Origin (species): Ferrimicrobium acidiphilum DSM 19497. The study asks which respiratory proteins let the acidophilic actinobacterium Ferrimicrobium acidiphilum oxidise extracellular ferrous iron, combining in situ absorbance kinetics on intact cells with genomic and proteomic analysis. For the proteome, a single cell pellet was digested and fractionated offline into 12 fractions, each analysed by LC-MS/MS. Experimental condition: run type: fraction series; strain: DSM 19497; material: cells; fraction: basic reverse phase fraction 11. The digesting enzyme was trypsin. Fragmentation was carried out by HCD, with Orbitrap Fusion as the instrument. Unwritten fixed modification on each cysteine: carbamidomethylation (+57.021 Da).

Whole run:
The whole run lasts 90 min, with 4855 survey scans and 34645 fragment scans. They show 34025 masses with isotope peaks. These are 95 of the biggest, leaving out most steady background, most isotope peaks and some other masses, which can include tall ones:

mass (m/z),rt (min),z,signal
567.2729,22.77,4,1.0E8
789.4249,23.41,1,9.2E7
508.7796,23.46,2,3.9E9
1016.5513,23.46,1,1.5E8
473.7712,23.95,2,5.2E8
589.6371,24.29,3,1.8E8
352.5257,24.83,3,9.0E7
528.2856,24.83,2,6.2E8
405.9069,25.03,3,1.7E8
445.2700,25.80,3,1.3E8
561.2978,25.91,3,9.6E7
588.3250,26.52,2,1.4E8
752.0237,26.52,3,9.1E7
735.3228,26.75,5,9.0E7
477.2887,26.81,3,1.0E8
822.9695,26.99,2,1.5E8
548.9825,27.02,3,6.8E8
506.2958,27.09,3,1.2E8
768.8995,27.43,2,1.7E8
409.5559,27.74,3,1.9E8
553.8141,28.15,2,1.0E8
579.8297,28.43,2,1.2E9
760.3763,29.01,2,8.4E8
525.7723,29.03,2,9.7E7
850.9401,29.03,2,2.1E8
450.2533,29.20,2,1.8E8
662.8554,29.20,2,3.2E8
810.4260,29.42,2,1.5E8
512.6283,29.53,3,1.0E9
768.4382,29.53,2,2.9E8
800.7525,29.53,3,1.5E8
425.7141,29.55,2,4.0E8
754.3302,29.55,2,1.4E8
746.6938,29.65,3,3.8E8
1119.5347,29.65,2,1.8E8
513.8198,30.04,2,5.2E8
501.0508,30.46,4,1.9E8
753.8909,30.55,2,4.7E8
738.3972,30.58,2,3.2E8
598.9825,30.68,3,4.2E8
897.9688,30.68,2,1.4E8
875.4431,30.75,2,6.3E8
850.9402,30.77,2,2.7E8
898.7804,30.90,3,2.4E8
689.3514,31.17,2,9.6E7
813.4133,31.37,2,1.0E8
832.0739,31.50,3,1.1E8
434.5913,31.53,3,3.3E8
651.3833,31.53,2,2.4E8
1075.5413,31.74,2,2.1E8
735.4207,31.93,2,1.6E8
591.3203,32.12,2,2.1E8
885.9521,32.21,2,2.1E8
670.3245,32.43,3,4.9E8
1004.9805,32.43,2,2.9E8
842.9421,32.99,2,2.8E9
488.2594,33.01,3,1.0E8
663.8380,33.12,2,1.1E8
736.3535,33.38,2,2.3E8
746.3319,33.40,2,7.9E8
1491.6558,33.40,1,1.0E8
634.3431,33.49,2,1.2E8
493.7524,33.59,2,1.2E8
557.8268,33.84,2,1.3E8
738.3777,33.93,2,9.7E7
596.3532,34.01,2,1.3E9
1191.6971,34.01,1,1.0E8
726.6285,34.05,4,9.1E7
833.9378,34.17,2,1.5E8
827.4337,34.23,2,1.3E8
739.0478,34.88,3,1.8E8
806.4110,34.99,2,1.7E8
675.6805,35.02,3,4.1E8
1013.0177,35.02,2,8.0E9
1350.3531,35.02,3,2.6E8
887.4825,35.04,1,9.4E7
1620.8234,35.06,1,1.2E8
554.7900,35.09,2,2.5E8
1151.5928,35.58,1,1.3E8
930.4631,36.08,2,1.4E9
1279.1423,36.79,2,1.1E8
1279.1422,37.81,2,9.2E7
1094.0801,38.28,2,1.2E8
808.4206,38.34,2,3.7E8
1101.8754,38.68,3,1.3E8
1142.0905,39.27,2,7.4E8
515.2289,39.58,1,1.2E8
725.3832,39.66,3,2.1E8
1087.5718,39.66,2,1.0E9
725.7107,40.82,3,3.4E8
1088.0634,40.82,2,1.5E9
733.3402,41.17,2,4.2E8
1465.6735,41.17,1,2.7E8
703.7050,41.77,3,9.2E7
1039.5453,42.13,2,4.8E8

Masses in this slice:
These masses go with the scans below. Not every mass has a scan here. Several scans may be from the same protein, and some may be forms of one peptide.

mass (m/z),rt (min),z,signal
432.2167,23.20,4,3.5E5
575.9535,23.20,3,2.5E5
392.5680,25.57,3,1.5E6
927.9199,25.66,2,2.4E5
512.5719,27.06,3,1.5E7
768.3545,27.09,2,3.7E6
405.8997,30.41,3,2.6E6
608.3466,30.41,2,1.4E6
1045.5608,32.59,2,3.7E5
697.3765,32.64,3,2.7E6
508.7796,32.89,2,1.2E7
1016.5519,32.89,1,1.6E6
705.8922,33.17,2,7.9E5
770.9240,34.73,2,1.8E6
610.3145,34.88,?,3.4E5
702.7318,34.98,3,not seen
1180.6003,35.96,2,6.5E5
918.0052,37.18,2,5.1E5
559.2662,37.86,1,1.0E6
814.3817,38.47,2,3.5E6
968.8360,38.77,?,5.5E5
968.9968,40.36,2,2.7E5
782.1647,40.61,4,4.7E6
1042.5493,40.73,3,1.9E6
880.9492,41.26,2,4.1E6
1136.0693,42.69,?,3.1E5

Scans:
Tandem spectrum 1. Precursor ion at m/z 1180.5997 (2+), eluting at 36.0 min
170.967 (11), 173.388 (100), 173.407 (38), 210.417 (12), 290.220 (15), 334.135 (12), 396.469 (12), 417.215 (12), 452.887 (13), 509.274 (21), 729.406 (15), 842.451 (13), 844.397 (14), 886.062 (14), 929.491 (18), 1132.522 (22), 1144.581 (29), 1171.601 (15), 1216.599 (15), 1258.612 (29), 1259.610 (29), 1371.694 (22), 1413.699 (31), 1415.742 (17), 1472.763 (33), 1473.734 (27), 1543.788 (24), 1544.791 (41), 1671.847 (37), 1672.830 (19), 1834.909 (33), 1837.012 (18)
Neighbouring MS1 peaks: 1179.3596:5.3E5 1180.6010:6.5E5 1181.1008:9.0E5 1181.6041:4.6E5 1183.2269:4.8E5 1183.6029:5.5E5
Fragment assignments:
m/z 417.22: y(5)
m/z 509.27: b(5)-NH3
m/z 729.41: y(9)
m/z 929.49: y(11)
m/z 1144.58: y(14)
m/z 1171.60: parent-H2O^2
m/z 1258.61: y(15)
m/z 1259.61: y(15) isotope
m/z 1371.69: y(16)
m/z 1413.70: b(14)-H2O
m/z 1472.76: y(17)
m/z 1543.79: y(18)
m/z 1544.79: y(18) isotope
m/z 1671.85: y(19)
m/z 1834.91: y(20)
Likeliest peptide: QGNLLYQATLNSGAAQ[+0.9840]LGAAGAGGR (confidence 0.85)
From: Flagellar hook protein FlgE (flgE, A0A0D8FTH9)

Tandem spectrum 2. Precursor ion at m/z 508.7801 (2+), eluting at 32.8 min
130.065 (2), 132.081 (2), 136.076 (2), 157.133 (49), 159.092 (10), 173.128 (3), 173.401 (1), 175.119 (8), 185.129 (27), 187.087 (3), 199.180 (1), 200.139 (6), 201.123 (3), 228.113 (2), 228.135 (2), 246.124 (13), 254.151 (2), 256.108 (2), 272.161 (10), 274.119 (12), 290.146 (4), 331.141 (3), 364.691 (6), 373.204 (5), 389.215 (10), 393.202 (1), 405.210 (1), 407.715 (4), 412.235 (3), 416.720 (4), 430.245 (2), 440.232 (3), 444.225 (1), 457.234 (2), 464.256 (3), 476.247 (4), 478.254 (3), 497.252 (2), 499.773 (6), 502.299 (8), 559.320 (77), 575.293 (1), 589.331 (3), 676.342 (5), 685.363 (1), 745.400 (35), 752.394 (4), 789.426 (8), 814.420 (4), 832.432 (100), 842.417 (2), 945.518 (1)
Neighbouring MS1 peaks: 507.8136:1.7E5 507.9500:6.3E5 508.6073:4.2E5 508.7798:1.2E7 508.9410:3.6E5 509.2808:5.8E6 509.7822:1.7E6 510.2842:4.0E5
Fragment assignments:
m/z 157.13: a(2)
m/z 159.09: imm(W)
m/z 173.13: internal-LS-CO
m/z 175.12: y(1)
m/z 185.13: b(2)
m/z 201.12: internal-LS
m/z 246.12: internal-SW-CO
m/z 254.15: b(3)-H2O
m/z 256.11: internal-SW-H2O
m/z 272.16: b(3)
m/z 274.12: internal-SW
m/z 290.15: y(2)
m/z 331.14: internal-SWG
m/z 364.69: y(6)-NH3^2
m/z 373.20: y(6)^2
m/z 389.22: y(3)
m/z 407.72: y(7)-H2O^2
m/z 416.72: y(7)^2
m/z 440.23: b(4)-H2O
m/z 444.23: internal-LSWG
m/z 464.26: y(8)-H2O^2
m/z 497.25: b(5)-H2O
m/z 499.77: parent-H2O^2
m/z 502.30: y(4)
m/z 559.32: y(5)
m/z 745.40: y(6)
m/z 814.42: y(7)-H2O
m/z 832.43: y(7)
m/z 945.52: y(8)
Likeliest peptide: ALSWGLVDR (confidence 0.99)
From: enoyl-CoA hydratase (echA82, A0A0D8FW71)

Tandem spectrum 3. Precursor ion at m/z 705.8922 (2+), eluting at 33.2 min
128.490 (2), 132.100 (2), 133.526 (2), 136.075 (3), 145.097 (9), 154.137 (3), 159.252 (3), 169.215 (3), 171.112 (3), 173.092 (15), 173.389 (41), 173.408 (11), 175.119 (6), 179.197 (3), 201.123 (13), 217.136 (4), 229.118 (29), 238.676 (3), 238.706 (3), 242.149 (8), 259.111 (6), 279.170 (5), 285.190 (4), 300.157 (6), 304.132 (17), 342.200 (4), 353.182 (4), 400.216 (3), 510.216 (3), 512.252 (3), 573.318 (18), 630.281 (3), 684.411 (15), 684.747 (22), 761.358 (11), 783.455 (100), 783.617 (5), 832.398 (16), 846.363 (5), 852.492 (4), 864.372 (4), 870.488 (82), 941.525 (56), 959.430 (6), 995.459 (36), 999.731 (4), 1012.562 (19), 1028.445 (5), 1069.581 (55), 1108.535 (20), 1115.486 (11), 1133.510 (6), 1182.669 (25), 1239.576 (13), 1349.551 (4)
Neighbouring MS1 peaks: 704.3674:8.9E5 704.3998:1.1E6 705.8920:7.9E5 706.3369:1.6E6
Fragment assignments:
m/z 171.11: internal-LG
m/z 175.12: y(1)
m/z 201.12: a(2)
m/z 229.12: b(2)
m/z 242.15: internal-LGA
m/z 300.16: internal-ELG
m/z 342.20: b(3)
m/z 573.32: y(5)
m/z 783.46: y(7)
m/z 870.49: y(8)
m/z 941.53: y(9)
m/z 1012.56: y(10)
m/z 1069.58: y(11)
m/z 1182.67: y(12)
Likeliest peptide: VELGAASPLPVMAR (confidence 0.99)
From: UDP-N-acetylenolpyruvoylglucosamine reductase (murB, A0A0D8FWK6)

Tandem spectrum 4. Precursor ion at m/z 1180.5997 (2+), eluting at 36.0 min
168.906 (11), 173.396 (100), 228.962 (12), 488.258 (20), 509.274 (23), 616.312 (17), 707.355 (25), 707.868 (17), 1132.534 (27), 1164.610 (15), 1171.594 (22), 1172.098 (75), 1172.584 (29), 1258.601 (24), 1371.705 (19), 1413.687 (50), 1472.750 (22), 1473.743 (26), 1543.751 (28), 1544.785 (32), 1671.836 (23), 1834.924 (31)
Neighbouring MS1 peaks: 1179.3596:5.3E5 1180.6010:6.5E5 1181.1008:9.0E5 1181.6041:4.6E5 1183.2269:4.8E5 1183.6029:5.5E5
Same precursor as scan 1 and at about the same time. Shared peaks include scan 1's y(15), y(16), y(17), y(19) and y(20).
Fragment assignments:
m/z 488.26: y(6)
m/z 509.27: b(5)-NH3
m/z 616.31: y(8)
m/z 1171.59: parent-H2O^2
m/z 1172.10: parent-NH3^2
m/z 1258.60: y(15)
m/z 1371.71: y(16)
m/z 1413.69: b(14)-H2O
m/z 1472.75: y(17)
m/z 1473.74: y(17) isotope
m/z 1671.84: y(19)
m/z 1834.92: y(20)
Likeliest peptide: QGNLLYQATLNSGAAQ[+0.9840]LGAAGAGGR (confidence 0.55); alternatively QGNLLYQATLN[+0.9840]SGAAQLGAAGAGGR (confidence 0.30)
From: Flagellar hook protein FlgE (flgE, A0A0D8FTH9)

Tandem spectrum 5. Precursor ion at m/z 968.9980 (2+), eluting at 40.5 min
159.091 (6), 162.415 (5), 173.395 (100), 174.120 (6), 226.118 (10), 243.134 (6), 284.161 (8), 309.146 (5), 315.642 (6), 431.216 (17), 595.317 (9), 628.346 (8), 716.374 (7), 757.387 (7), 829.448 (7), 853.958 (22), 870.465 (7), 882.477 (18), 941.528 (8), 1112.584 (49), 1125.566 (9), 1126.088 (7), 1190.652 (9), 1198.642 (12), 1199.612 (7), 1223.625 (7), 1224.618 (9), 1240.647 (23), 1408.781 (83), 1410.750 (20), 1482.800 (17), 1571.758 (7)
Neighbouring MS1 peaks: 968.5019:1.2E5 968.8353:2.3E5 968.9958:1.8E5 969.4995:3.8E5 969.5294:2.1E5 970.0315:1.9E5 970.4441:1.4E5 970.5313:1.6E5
Fragment assignments:
m/z 159.09: imm(W)
m/z 595.32: internal-PQAGIQ
m/z 716.37: y(7)
m/z 829.45: y(8)
m/z 853.96: y(16)^2
m/z 1112.58: y(10)
m/z 1223.63: y(11)-NH3
m/z 1224.62: y(11)-NH3 isotope
m/z 1240.65: y(11)
m/z 1410.75: y(13)
Likeliest peptide: TEPQAGIQPWLNAIDGAR (confidence 0.90)
From: phospholipase D (cls, A0A0D8FXW0)

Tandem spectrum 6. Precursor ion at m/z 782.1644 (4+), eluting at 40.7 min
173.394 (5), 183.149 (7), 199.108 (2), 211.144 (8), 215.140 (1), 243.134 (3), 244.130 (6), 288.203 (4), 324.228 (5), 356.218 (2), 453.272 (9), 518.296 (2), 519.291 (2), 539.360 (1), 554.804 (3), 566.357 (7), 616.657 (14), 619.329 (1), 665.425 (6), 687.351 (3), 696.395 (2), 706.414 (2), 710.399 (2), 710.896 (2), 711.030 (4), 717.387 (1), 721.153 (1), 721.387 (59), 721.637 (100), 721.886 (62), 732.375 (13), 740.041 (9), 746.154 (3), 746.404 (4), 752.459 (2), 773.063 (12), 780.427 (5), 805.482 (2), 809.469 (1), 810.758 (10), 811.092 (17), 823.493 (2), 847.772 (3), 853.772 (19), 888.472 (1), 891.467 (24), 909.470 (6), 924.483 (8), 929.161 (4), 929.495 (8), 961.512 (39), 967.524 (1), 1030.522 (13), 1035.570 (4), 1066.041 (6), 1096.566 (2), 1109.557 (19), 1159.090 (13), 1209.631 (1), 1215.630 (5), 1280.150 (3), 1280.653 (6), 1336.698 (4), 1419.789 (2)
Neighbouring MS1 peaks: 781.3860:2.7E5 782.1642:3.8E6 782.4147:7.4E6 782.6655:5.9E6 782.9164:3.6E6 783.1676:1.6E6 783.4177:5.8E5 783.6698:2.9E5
Fragment assignments:
m/z 183.15: internal-PL-CO
m/z 211.14: internal-PL
m/z 215.14: internal-LE-CO
m/z 243.13: internal-LE
m/z 244.13: b(3)
m/z 288.20: y(2)
m/z 324.23: internal-PLL
m/z 356.22: internal-LLE
m/z 453.27: internal-PLLE
m/z 518.30: y(4)
m/z 519.29: y(8)^2
m/z 554.80: y(9)^2
m/z 566.36: internal-PLLEI
m/z 616.66: y(15)^3
m/z 619.33: y(10)^2
m/z 665.43: internal-PLLEIV
m/z 687.35: y(17)^3
m/z 696.40: b(7)
m/z 711.03: y(18)^3
m/z 721.39: y(25)^4
m/z 721.64: y(25)^4 isotope
m/z 721.89: y(25)^4 2nd isotope
m/z 732.38: y(12)^2
m/z 740.04: y(19)^3
m/z 746.15: y(26)^4
m/z 746.40: y(26)^4 isotope
m/z 773.06: y(20)^3
m/z 780.43: y(6)
m/z 810.76: y(21)^3
m/z 811.09: y(21)^3 isotope
m/z 853.77: y(22)^3
m/z 891.47: y(23)^3
m/z 909.47: y(7)
m/z 924.48: y(15)^2
m/z 929.16: y(24)^3
m/z 929.50: y(24)^3 isotope
m/z 961.51: y(25)^3
m/z 1030.52: y(17)^2
m/z 1066.04: y(18)^2
m/z 1109.56: y(19)^2
m/z 1159.09: y(20)^2
m/z 1215.63: y(21)^2
m/z 1280.15: y(22)^2
m/z 1280.65: y(22)^2 isotope
m/z 1336.70: y(23)^2
Likeliest peptide: SGVPLLEIVSAPDIRDPEEAKEYVTELR (confidence 0.99)
From: Aspartyl/glutamyl-tRNA(Asn/Gln) amidotransferase subunit B (gatB, A0A0D8FYL8)

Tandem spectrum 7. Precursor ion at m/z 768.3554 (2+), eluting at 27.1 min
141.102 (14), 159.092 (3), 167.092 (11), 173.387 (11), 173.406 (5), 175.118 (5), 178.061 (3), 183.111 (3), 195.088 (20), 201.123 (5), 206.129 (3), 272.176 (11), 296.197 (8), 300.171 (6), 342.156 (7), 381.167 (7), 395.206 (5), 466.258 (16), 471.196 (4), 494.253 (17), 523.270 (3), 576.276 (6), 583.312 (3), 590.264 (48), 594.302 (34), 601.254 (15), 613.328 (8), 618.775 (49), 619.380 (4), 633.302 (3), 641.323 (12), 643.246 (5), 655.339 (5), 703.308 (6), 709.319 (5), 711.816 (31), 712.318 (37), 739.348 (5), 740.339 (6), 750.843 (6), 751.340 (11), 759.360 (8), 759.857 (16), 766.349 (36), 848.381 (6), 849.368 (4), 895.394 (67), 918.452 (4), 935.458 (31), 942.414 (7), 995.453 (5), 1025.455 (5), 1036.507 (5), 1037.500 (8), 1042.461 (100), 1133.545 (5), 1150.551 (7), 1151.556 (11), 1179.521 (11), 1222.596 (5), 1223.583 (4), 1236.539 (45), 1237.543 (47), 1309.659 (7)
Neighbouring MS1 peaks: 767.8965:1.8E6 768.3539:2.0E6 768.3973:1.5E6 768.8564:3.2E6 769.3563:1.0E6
Fragment assignments:
m/z 159.09: imm(W)
m/z 167.09: internal-GH-CO
m/z 175.12: y(1)
m/z 195.09: internal-GH
m/z 272.18: a(2)
m/z 300.17: b(2)
m/z 342.16: internal-GHF
m/z 381.17: internal-WGH
m/z 395.21: y(3)
m/z 466.26: a(4)
m/z 494.25: b(4)
m/z 590.26: y(10)^2
m/z 594.30: y(5)
m/z 613.33: a(5)
m/z 618.78: y(11)^2
m/z 641.32: b(5)
m/z 703.31: y(12)-NH3^2
m/z 711.82: y(12)^2
m/z 712.32: y(12)^2 isotope
m/z 766.35: y(7)
m/z 895.39: y(8)
m/z 942.41: b(8)
m/z 1042.46: y(9)
m/z 1179.52: y(10)
m/z 1236.54: y(11)
m/z 1237.54: y(11) isotope
Likeliest peptide: LWGHFEGDAQGYR (confidence 0.99)
From: Acetoin:2,6-dichlorophenolindophenol oxidoreductase subunit alpha (acoA1, A0A0D8FWC0)

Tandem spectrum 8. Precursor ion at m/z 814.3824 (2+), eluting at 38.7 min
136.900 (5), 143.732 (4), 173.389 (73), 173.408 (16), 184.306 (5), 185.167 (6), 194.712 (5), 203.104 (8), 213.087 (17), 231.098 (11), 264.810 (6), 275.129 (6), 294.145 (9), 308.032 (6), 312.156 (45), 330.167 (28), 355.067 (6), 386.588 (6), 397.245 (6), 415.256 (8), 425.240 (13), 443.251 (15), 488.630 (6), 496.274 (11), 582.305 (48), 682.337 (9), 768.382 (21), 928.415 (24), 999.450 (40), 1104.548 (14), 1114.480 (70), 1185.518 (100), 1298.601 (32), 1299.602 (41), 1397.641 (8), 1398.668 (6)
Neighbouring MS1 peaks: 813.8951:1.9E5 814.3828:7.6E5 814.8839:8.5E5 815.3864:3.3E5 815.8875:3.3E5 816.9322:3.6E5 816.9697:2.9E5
Fragment assignments:
m/z 203.10: a(2)
m/z 213.09: b(2)-H2O
m/z 231.10: b(2)
m/z 312.16: b(3)-H2O
m/z 330.17: b(3)
m/z 415.26: a(4)
m/z 425.24: b(4)-H2O
m/z 443.25: b(4)
m/z 496.27: b(5)-H2O
m/z 582.31: y(4)
m/z 682.34: b(7)-H2O
m/z 768.38: y(5)
m/z 928.42: y(6)
m/z 999.45: y(7)
m/z 1114.48: y(8)
m/z 1185.52: y(9)
m/z 1298.60: y(10)
m/z 1299.60: y(10) isotope
Likeliest peptide: ETVIADACWPYFR (confidence 0.99)
From: Aspartyl/glutamyl-tRNA(Asn/Gln) amidotransferase subunit B (gatB, A0A0D8FYL8)

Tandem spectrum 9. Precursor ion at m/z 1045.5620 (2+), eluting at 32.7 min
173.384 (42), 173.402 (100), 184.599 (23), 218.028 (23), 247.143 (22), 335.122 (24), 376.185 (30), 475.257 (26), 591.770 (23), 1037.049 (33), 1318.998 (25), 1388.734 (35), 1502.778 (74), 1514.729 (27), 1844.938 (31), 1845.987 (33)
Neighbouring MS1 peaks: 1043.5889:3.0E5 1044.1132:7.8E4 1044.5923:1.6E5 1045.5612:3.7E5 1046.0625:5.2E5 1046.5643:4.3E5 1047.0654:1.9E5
Fragment assignments:
m/z 247.14: b(2)
m/z 376.19: b(3)
m/z 475.26: b(4)
m/z 1037.05: parent-NH3^2
m/z 1502.78: y(14)
m/z 1844.94: b(17)
Likeliest peptide: FVEVLTLEDRGELGASQVK (confidence 0.90)
From: Aspartyl/glutamyl-tRNA(Asn/Gln) amidotransferase subunit B (gatB, A0A0D8FYL8)

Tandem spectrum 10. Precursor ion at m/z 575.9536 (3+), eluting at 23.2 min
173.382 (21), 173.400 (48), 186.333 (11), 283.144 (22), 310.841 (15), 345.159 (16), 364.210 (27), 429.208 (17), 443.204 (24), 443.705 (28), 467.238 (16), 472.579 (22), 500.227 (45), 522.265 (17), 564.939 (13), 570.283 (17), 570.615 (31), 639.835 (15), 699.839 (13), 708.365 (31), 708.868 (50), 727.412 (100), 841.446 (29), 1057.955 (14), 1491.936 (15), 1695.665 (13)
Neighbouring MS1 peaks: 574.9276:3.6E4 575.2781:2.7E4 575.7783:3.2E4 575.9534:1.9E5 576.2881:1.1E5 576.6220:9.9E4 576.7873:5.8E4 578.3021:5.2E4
Fragment assignments:
m/z 283.14: a(2)
m/z 364.21: y(7)^2
m/z 443.20: b(7)^2
m/z 472.58: y(13)^3
m/z 500.23: b(8)^2
m/z 570.28: parent-NH3^3
m/z 570.62: parent-NH3^3 isotope
m/z 639.84: y(12)^2
m/z 699.84: y(13)-NH3^2
m/z 708.37: y(13)^2
m/z 708.87: y(13)^2 isotope
m/z 727.41: y(7)
m/z 841.45: y(8)
Likeliest peptide: YFHNSVHNPGDIGIR (confidence 0.90)
From: Uncharacterized protein (FEAC_14830, A0A0D8FU88)

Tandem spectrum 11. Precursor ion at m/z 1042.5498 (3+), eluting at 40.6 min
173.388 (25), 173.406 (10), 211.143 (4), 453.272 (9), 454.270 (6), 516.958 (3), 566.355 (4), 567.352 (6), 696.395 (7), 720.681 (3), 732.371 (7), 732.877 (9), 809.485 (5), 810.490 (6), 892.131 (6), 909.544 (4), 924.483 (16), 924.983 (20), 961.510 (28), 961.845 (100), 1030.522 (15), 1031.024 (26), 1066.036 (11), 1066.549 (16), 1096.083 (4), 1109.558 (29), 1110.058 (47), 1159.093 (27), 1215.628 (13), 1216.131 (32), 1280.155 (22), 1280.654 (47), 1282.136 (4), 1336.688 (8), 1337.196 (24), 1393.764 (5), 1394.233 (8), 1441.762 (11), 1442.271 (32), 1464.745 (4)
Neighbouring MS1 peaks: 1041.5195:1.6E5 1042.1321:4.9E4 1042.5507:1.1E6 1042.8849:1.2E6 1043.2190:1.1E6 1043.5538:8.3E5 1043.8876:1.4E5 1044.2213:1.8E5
The same neutral mass as scan 6, in a different charge state and at about the same time. The peaks in common include scan 6's y(17)^2, y(18)^2, y(19)^2, y(20)^2, y(21)^2, y(22)^2, y(23)^2 and y(25)^3.
Fragment assignments:
m/z 453.27: internal-PLLE
m/z 454.27: b(5)
m/z 566.36: internal-PLLEI
m/z 567.35: b(6)
m/z 696.40: b(7)
m/z 732.37: y(12)^2
m/z 732.88: y(12)^2 isotope
m/z 809.49: b(8)
m/z 924.48: y(15)^2
m/z 924.98: y(15)^2 isotope
m/z 961.51: y(25)^3
m/z 1030.52: y(17)^2
m/z 1031.02: y(17)^2 isotope
m/z 1066.04: y(18)^2
m/z 1109.56: y(19)^2
m/z 1110.06: y(19)^2 isotope
m/z 1159.09: y(20)^2
m/z 1215.63: y(21)^2
m/z 1216.13: y(21)^2 isotope
m/z 1280.16: y(22)^2
m/z 1280.65: y(22)^2 isotope
m/z 1336.69: y(23)^2
m/z 1337.20: y(23)^2 isotope
m/z 1441.76: y(25)^2
m/z 1442.27: y(25)^2 isotope
Likeliest peptide: SGVPLLEIVSAPDIRDPEEAKEYVTELR (confidence 0.90)
From: Aspartyl/glutamyl-tRNA(Asn/Gln) amidotransferase subunit B (gatB, A0A0D8FYL8)

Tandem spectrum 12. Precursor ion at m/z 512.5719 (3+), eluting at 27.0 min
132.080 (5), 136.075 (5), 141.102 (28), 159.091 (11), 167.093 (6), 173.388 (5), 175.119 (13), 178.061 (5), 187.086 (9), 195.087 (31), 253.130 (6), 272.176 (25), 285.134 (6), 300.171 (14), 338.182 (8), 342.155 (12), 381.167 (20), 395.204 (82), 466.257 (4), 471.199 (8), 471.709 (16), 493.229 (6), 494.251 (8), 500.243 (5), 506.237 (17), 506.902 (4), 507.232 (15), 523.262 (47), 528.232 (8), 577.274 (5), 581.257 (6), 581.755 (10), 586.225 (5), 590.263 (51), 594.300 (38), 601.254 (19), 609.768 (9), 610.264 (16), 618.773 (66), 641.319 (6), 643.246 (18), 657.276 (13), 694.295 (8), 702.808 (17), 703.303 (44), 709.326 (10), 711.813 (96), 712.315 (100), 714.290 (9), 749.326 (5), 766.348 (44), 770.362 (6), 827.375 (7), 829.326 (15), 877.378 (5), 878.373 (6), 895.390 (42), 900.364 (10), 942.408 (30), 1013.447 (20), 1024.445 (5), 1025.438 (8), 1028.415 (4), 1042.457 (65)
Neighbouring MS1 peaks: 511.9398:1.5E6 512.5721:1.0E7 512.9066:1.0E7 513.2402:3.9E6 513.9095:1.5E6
The same neutral mass as scan 7, at another charge and at about the same time. Shared peaks include that scan's y(3), y(5), y(7), y(8), y(9), y(10)^2, y(11)^2 and y(12)^2.
Fragment assignments:
m/z 136.08: imm(Y)
m/z 159.09: imm(W)
m/z 167.09: internal-GH-CO
m/z 175.12: y(1)
m/z 195.09: internal-GH
m/z 272.18: a(2)
m/z 285.13: internal-HF
m/z 300.17: b(2)
m/z 338.18: y(2)
m/z 342.16: internal-GHF
m/z 381.17: internal-WGH
m/z 395.20: y(3)
m/z 466.26: a(4)
m/z 471.20: internal-GHFE
m/z 471.71: b(8)^2
m/z 494.25: b(4)
m/z 506.24: y(4)-NH3
m/z 506.90: parent-NH3^3
m/z 507.23: b(9)^2
m/z 523.26: y(4)
m/z 528.23: internal-WGHF
m/z 577.27: y(5)-NH3
m/z 581.26: y(10)-H2O^2
m/z 590.26: y(10)^2
m/z 594.30: y(5)
m/z 609.77: y(11)-H2O^2
m/z 610.26: y(11)-NH3^2
m/z 618.77: y(11)^2
m/z 641.32: b(5)
m/z 702.81: y(12)-H2O^2
m/z 703.30: y(12)-NH3^2
m/z 709.33: y(6)
m/z 711.81: y(12)^2
m/z 712.32: y(12)^2 isotope
m/z 749.33: y(7)-NH3
m/z 766.35: y(7)
m/z 770.36: b(6)
m/z 827.38: b(7)
m/z 877.38: y(8)-H2O
m/z 895.39: y(8)
m/z 942.41: b(8)
m/z 1013.45: b(9)
m/z 1024.45: y(9)-H2O
m/z 1025.44: y(9)-NH3
m/z 1042.46: y(9)
Likeliest peptide: LWGHFEGDAQGYR (confidence 0.99)
From: Acetoin:2,6-dichlorophenolindophenol oxidoreductase subunit alpha (acoA1, A0A0D8FWC0)

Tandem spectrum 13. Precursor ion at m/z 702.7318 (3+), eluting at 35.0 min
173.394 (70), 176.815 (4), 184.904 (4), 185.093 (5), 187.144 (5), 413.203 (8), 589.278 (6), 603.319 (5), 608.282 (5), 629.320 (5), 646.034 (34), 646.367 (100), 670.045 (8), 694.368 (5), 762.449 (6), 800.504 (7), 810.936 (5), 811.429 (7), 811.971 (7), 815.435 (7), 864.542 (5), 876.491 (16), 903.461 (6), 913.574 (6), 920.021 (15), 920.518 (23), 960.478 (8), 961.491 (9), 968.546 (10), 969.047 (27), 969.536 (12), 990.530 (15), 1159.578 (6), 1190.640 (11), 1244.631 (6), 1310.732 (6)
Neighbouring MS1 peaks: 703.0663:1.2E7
Fragment assignments:
m/z 646.03: y(18)^3
m/z 762.45: y(14)^2
m/z 800.50: y(7)
m/z 811.97: y(15)^2
m/z 876.49: y(16)^2
m/z 913.57: y(8)
m/z 920.02: y(17)^2
m/z 920.52: y(17)^2 isotope
m/z 968.55: y(18)^2
Likeliest peptide: VAPSEVVNPGDKIEALVLQK (confidence 0.90)
From: 30S ribosomal protein S1 (rpsA, A0A0D8FSJ1)

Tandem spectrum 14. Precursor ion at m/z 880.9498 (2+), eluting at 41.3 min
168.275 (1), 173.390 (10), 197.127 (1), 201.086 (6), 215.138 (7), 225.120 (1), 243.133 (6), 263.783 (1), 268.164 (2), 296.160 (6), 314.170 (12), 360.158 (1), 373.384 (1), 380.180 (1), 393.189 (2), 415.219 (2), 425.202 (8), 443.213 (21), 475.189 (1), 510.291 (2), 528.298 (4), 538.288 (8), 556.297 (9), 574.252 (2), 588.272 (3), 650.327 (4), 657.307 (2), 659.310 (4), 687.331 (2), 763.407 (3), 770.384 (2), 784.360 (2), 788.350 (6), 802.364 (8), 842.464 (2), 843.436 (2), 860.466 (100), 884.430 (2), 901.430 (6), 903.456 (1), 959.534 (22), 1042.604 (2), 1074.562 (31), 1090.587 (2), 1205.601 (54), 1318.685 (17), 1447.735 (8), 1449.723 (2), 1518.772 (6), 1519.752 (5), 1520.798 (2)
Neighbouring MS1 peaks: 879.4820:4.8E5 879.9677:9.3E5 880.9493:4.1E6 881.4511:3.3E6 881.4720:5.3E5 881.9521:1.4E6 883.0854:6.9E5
Fragment assignments:
m/z 197.13: internal-VP
m/z 201.09: internal-AE
m/z 215.14: a(2)
m/z 225.12: b(2)-H2O
m/z 243.13: b(2)
m/z 268.16: internal-PLG
m/z 296.16: b(3)-H2O
m/z 314.17: b(3)
m/z 360.16: internal-IMD
m/z 393.19: y(3)
m/z 415.22: a(4)
m/z 425.20: b(4)-H2O
m/z 443.21: b(4)
m/z 538.29: b(5)-H2O
m/z 556.30: b(5)
m/z 650.33: y(6)
m/z 687.33: b(6)
m/z 763.41: y(7)
m/z 784.36: b(7)-H2O
m/z 802.36: b(7)
m/z 842.46: y(8)-H2O
m/z 843.44: y(8)-NH3
m/z 860.47: y(8)
m/z 901.43: b(8)
m/z 959.53: y(9)
m/z 1074.56: y(10)
m/z 1205.60: y(11)
m/z 1318.69: y(12)
m/z 1447.74: y(13)
m/z 1518.77: y(14)
Likeliest peptide: EIAEIMDVPLGTVMSR (confidence 0.99)
From: RNA polymerase sigma factor (sigR, A0A0D8FUK9)

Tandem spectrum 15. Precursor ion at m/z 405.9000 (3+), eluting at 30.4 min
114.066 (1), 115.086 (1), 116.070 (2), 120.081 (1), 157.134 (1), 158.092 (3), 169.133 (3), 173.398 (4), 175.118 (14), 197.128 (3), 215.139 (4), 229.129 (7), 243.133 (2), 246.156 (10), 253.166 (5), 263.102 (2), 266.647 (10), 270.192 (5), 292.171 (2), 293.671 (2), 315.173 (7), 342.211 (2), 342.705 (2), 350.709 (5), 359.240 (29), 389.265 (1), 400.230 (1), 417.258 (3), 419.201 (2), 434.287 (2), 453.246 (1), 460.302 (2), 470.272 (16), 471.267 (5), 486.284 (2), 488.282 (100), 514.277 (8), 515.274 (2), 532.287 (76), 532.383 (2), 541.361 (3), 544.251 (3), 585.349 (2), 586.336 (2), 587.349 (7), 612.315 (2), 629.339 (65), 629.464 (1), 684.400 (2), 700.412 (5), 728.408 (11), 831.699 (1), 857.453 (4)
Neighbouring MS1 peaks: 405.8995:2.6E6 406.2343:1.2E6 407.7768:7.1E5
Fragment assignments:
m/z 120.08: imm(F)
m/z 158.09: y(1)-NH3
m/z 169.13: internal-PV-CO
m/z 175.12: y(1)
m/z 197.13: internal-PV
m/z 215.14: internal-EL-CO
m/z 229.13: y(2)-NH3
m/z 243.13: internal-EL
m/z 246.16: y(2)
m/z 253.17: b(2)-NH3
m/z 263.10: internal-FD
m/z 266.65: b(4)^2
m/z 270.19: b(2)
m/z 315.17: b(5)^2
m/z 342.21: y(3)-NH3
m/z 342.71: y(6)^2
m/z 359.24: y(3)
m/z 389.27: a(3)
m/z 417.26: b(3)
m/z 419.20: internal-RFD
m/z 470.27: y(4)-H2O
m/z 488.28: y(4)
m/z 514.28: b(4)-H2O
m/z 532.29: b(4)
m/z 587.35: y(5)
m/z 612.32: b(5)-NH3
m/z 629.34: b(5)
m/z 684.40: y(6)
m/z 700.41: a(6)
m/z 728.41: b(6)
m/z 857.45: b(7)
Likeliest peptide: LRFDPVELAR (confidence 0.99)
From: Heat-inducible transcription repressor HrcA (hrcA, A0A0D8FRV1)

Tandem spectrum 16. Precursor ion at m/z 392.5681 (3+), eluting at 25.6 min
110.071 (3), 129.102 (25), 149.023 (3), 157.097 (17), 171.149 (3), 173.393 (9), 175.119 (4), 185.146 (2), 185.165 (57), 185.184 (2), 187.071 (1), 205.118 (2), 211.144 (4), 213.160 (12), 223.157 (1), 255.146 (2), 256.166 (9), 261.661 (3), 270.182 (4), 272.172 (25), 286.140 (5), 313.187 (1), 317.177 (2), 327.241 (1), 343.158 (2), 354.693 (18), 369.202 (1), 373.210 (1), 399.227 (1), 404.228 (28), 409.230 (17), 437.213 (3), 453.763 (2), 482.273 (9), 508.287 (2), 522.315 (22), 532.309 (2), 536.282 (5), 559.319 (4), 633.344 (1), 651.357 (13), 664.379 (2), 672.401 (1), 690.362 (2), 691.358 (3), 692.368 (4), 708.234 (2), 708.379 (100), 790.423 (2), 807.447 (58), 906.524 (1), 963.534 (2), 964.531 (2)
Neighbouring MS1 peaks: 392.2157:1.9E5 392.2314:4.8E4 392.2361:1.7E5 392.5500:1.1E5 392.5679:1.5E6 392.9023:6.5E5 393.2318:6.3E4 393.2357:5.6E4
Fragment assignments:
m/z 110.07: imm(H)
m/z 129.10: internal-VG-CO
m/z 157.10: internal-VG
m/z 175.12: y(1)
m/z 185.17: a(2)
m/z 187.07: internal-GE
m/z 205.12: y(3)^2
m/z 213.16: b(2)
m/z 255.15: y(2)-NH3
m/z 256.17: internal-VGV
m/z 261.66: y(4)^2
m/z 270.18: b(3)
m/z 272.17: y(2)
m/z 286.14: internal-VGE
m/z 313.19: internal-GVVG
m/z 317.18: y(5)-H2O^2
m/z 354.69: y(6)^2
m/z 399.23: internal-VGEL
m/z 404.23: y(7)^2
m/z 409.23: y(3)
m/z 437.21: internal-GELH
m/z 453.76: y(8)^2
m/z 482.27: y(9)^2
m/z 522.32: y(4)
m/z 633.34: y(5)-H2O
m/z 651.36: y(5)
m/z 690.36: y(6)-H2O
m/z 691.36: y(6)-NH3
m/z 708.38: y(6)
m/z 790.42: y(7)-NH3
m/z 807.45: y(7)
m/z 906.52: y(8)
m/z 963.53: y(9)
m/z 964.53: y(9) isotope
Likeliest peptide: LVGVVGELHPR (confidence 0.99)
From: Phenylalanine--tRNA ligase beta subunit (pheT, A0A0D8FSR6)

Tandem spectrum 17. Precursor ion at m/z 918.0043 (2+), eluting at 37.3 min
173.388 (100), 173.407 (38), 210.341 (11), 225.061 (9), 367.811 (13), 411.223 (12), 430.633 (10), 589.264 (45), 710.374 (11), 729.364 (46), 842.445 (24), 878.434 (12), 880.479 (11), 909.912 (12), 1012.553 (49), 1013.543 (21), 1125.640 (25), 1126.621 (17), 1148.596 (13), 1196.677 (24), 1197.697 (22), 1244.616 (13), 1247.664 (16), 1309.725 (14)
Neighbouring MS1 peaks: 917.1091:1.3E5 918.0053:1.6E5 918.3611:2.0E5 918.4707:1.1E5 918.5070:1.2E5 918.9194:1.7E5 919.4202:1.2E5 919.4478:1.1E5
Fragment assignments:
m/z 411.22: internal-PEIA
m/z 710.37: b(7)
m/z 729.36: y(8)
m/z 842.45: y(9)
m/z 880.48: b(9)
m/z 1012.55: y(11)
m/z 1125.64: y(12)
m/z 1196.68: y(13)
Likeliest peptide: LGQ[+0.9840]PEIALGIIPGGGGTQR (confidence 0.90)
From: enoyl-CoA hydratase (echA82, A0A0D8FW71)

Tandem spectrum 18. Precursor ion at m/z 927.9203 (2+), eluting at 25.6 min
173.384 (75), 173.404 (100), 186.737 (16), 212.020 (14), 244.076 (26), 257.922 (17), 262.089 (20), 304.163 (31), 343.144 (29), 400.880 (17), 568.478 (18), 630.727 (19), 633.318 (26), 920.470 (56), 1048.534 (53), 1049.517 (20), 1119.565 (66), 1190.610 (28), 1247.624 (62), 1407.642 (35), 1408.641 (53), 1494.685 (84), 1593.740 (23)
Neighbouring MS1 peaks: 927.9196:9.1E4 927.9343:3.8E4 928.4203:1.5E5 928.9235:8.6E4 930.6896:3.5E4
Fragment assignments:
m/z 244.08: b(2)-H2O
m/z 262.09: b(2)
m/z 304.16: y(2)
m/z 343.14: b(3)-H2O
m/z 633.32: y(5)
m/z 920.47: y(8)
m/z 1048.53: y(9)
m/z 1119.57: y(10)
m/z 1190.61: y(11)
m/z 1247.62: y(12)
m/z 1407.64: y(13)
m/z 1408.64: y(13) isotope
m/z 1494.69: y(14)
m/z 1593.74: y(15)
Likeliest peptide: CTVSCGAAQSSITLDER (confidence 0.99)
From: Uncharacterized protein (FEAC_14830, A0A0D8FU88)

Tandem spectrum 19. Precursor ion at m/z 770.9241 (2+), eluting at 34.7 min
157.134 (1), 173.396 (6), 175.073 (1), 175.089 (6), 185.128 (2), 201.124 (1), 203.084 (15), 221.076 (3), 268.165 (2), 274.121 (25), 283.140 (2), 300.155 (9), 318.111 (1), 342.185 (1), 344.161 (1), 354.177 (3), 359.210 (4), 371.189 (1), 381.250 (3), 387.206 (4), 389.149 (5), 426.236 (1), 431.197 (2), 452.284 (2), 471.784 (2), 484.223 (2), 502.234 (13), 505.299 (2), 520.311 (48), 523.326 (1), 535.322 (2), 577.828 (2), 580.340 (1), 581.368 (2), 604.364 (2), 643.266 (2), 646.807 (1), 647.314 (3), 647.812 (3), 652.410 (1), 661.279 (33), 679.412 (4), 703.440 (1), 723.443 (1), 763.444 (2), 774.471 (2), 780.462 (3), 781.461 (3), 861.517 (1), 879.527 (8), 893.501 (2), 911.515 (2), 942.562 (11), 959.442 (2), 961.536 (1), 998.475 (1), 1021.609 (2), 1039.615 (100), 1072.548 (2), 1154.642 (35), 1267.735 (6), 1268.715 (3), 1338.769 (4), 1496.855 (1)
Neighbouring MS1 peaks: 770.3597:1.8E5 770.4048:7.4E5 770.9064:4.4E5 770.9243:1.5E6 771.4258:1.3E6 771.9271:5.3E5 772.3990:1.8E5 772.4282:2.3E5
Fragment assignments:
m/z 157.13: internal-AL-CO
m/z 175.09: a(2)
m/z 185.13: internal-AL
m/z 203.08: b(2)
m/z 274.12: b(3)
m/z 300.16: internal-ALD
m/z 359.21: a(4)
m/z 387.21: b(4)
m/z 431.20: internal-MALD
m/z 471.78: y(10)^2
m/z 484.22: b(5)-H2O
m/z 502.23: b(5)
m/z 505.30: y(5)
m/z 520.31: y(11)^2
m/z 535.32: internal-PPAAVV
m/z 577.83: y(12)^2
m/z 604.36: y(6)
m/z 703.44: y(7)
m/z 774.47: y(8)
m/z 942.56: y(10)
m/z 1021.61: y(11)-H2O
m/z 1039.62: y(11)
m/z 1154.64: y(12)
m/z 1267.74: y(13)
m/z 1338.77: y(14)
Likeliest peptide: AMALDPPAAVVLTGSK (confidence 0.99)
From: enoyl-CoA hydratase (echA82, A0A0D8FW71)

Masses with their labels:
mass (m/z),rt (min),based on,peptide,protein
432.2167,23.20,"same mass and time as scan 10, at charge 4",YFHNSVHNPGDIGIR,Uncharacterized protein (A0A0D8FU88)
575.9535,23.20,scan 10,YFHNSVHNPGDIGIR,Uncharacterized protein (A0A0D8FU88)
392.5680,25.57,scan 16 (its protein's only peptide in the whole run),LVGVVGELHPR,pheT (rests on one peptide)
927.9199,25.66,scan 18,CTVSCGAAQSSITLDER,Uncharacterized protein (A0A0D8FU88)
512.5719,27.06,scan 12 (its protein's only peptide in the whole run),LWGHFEGDAQGYR,acoA1 (rests on one peptide)
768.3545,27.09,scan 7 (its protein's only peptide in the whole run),LWGHFEGDAQGYR,acoA1 (rests on one peptide)
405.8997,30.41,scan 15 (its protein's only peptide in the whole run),LRFDPVELAR,hrcA (rests on one peptide)
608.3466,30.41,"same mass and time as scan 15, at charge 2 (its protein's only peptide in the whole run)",LRFDPVELAR,hrcA (rests on one peptide)
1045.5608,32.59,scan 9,FVEVLTLEDRGELGASQVK,gatB
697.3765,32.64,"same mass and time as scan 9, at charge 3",FVEVLTLEDRGELGASQVK,gatB
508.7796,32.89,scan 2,ALSWGLVDR,echA82
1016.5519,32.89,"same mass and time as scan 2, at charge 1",ALSWGLVDR,echA82
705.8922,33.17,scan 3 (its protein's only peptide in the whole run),VELGAASPLPVMAR,murB (rests on one peptide)
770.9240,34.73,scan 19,AMALDPPAAVVLTGSK,echA82
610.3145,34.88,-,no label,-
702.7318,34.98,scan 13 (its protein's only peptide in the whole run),VAPSEVVNPGDKIEALVLQK,rpsA (rests on one peptide)
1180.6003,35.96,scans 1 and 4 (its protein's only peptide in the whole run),QGNLLYQATLNSGAAQ[+0.9840]LGAAGAGGR,flgE (rests on one peptide)
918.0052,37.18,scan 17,LGQ[+0.9840]PEIALGIIPGGGGTQR,echA82
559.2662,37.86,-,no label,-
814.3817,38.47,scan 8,ETVIADACWPYFR,gatB
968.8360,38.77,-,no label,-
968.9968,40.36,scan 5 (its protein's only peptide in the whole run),TEPQAGIQPWLNAIDGAR,cls (rests on one peptide)
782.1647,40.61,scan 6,SGVPLLEIVSAPDIRDPEEAKEYVTELR,gatB
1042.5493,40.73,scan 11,SGVPLLEIVSAPDIRDPEEAKEYVTELR,gatB
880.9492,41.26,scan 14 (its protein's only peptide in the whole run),EIAEIMDVPLGTVMSR,sigR (rests on one peptide)
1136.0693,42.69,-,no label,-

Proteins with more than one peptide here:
- Scans 2, 17 and 19: 3 peptides of enoyl-CoA hydratase (echA82, A0A0D8FW71). These scans cover residues 41-56, 125-143 and 168-176 of its 257 residues.
- Scans 6, 8, 9 and 11: 3 peptides of Aspartyl/glutamyl-tRNA(Asn/Gln) amidotransferase subunit B (gatB, A0A0D8FYL8). These scans cover residues 158-185, 330-342 and 377-395 of its 487 residues.
- Scans 10 and 18: 2 peptides of Uncharacterized protein (FEAC_14830, A0A0D8FU88). These scans cover residues 100-131 of its 208 residues.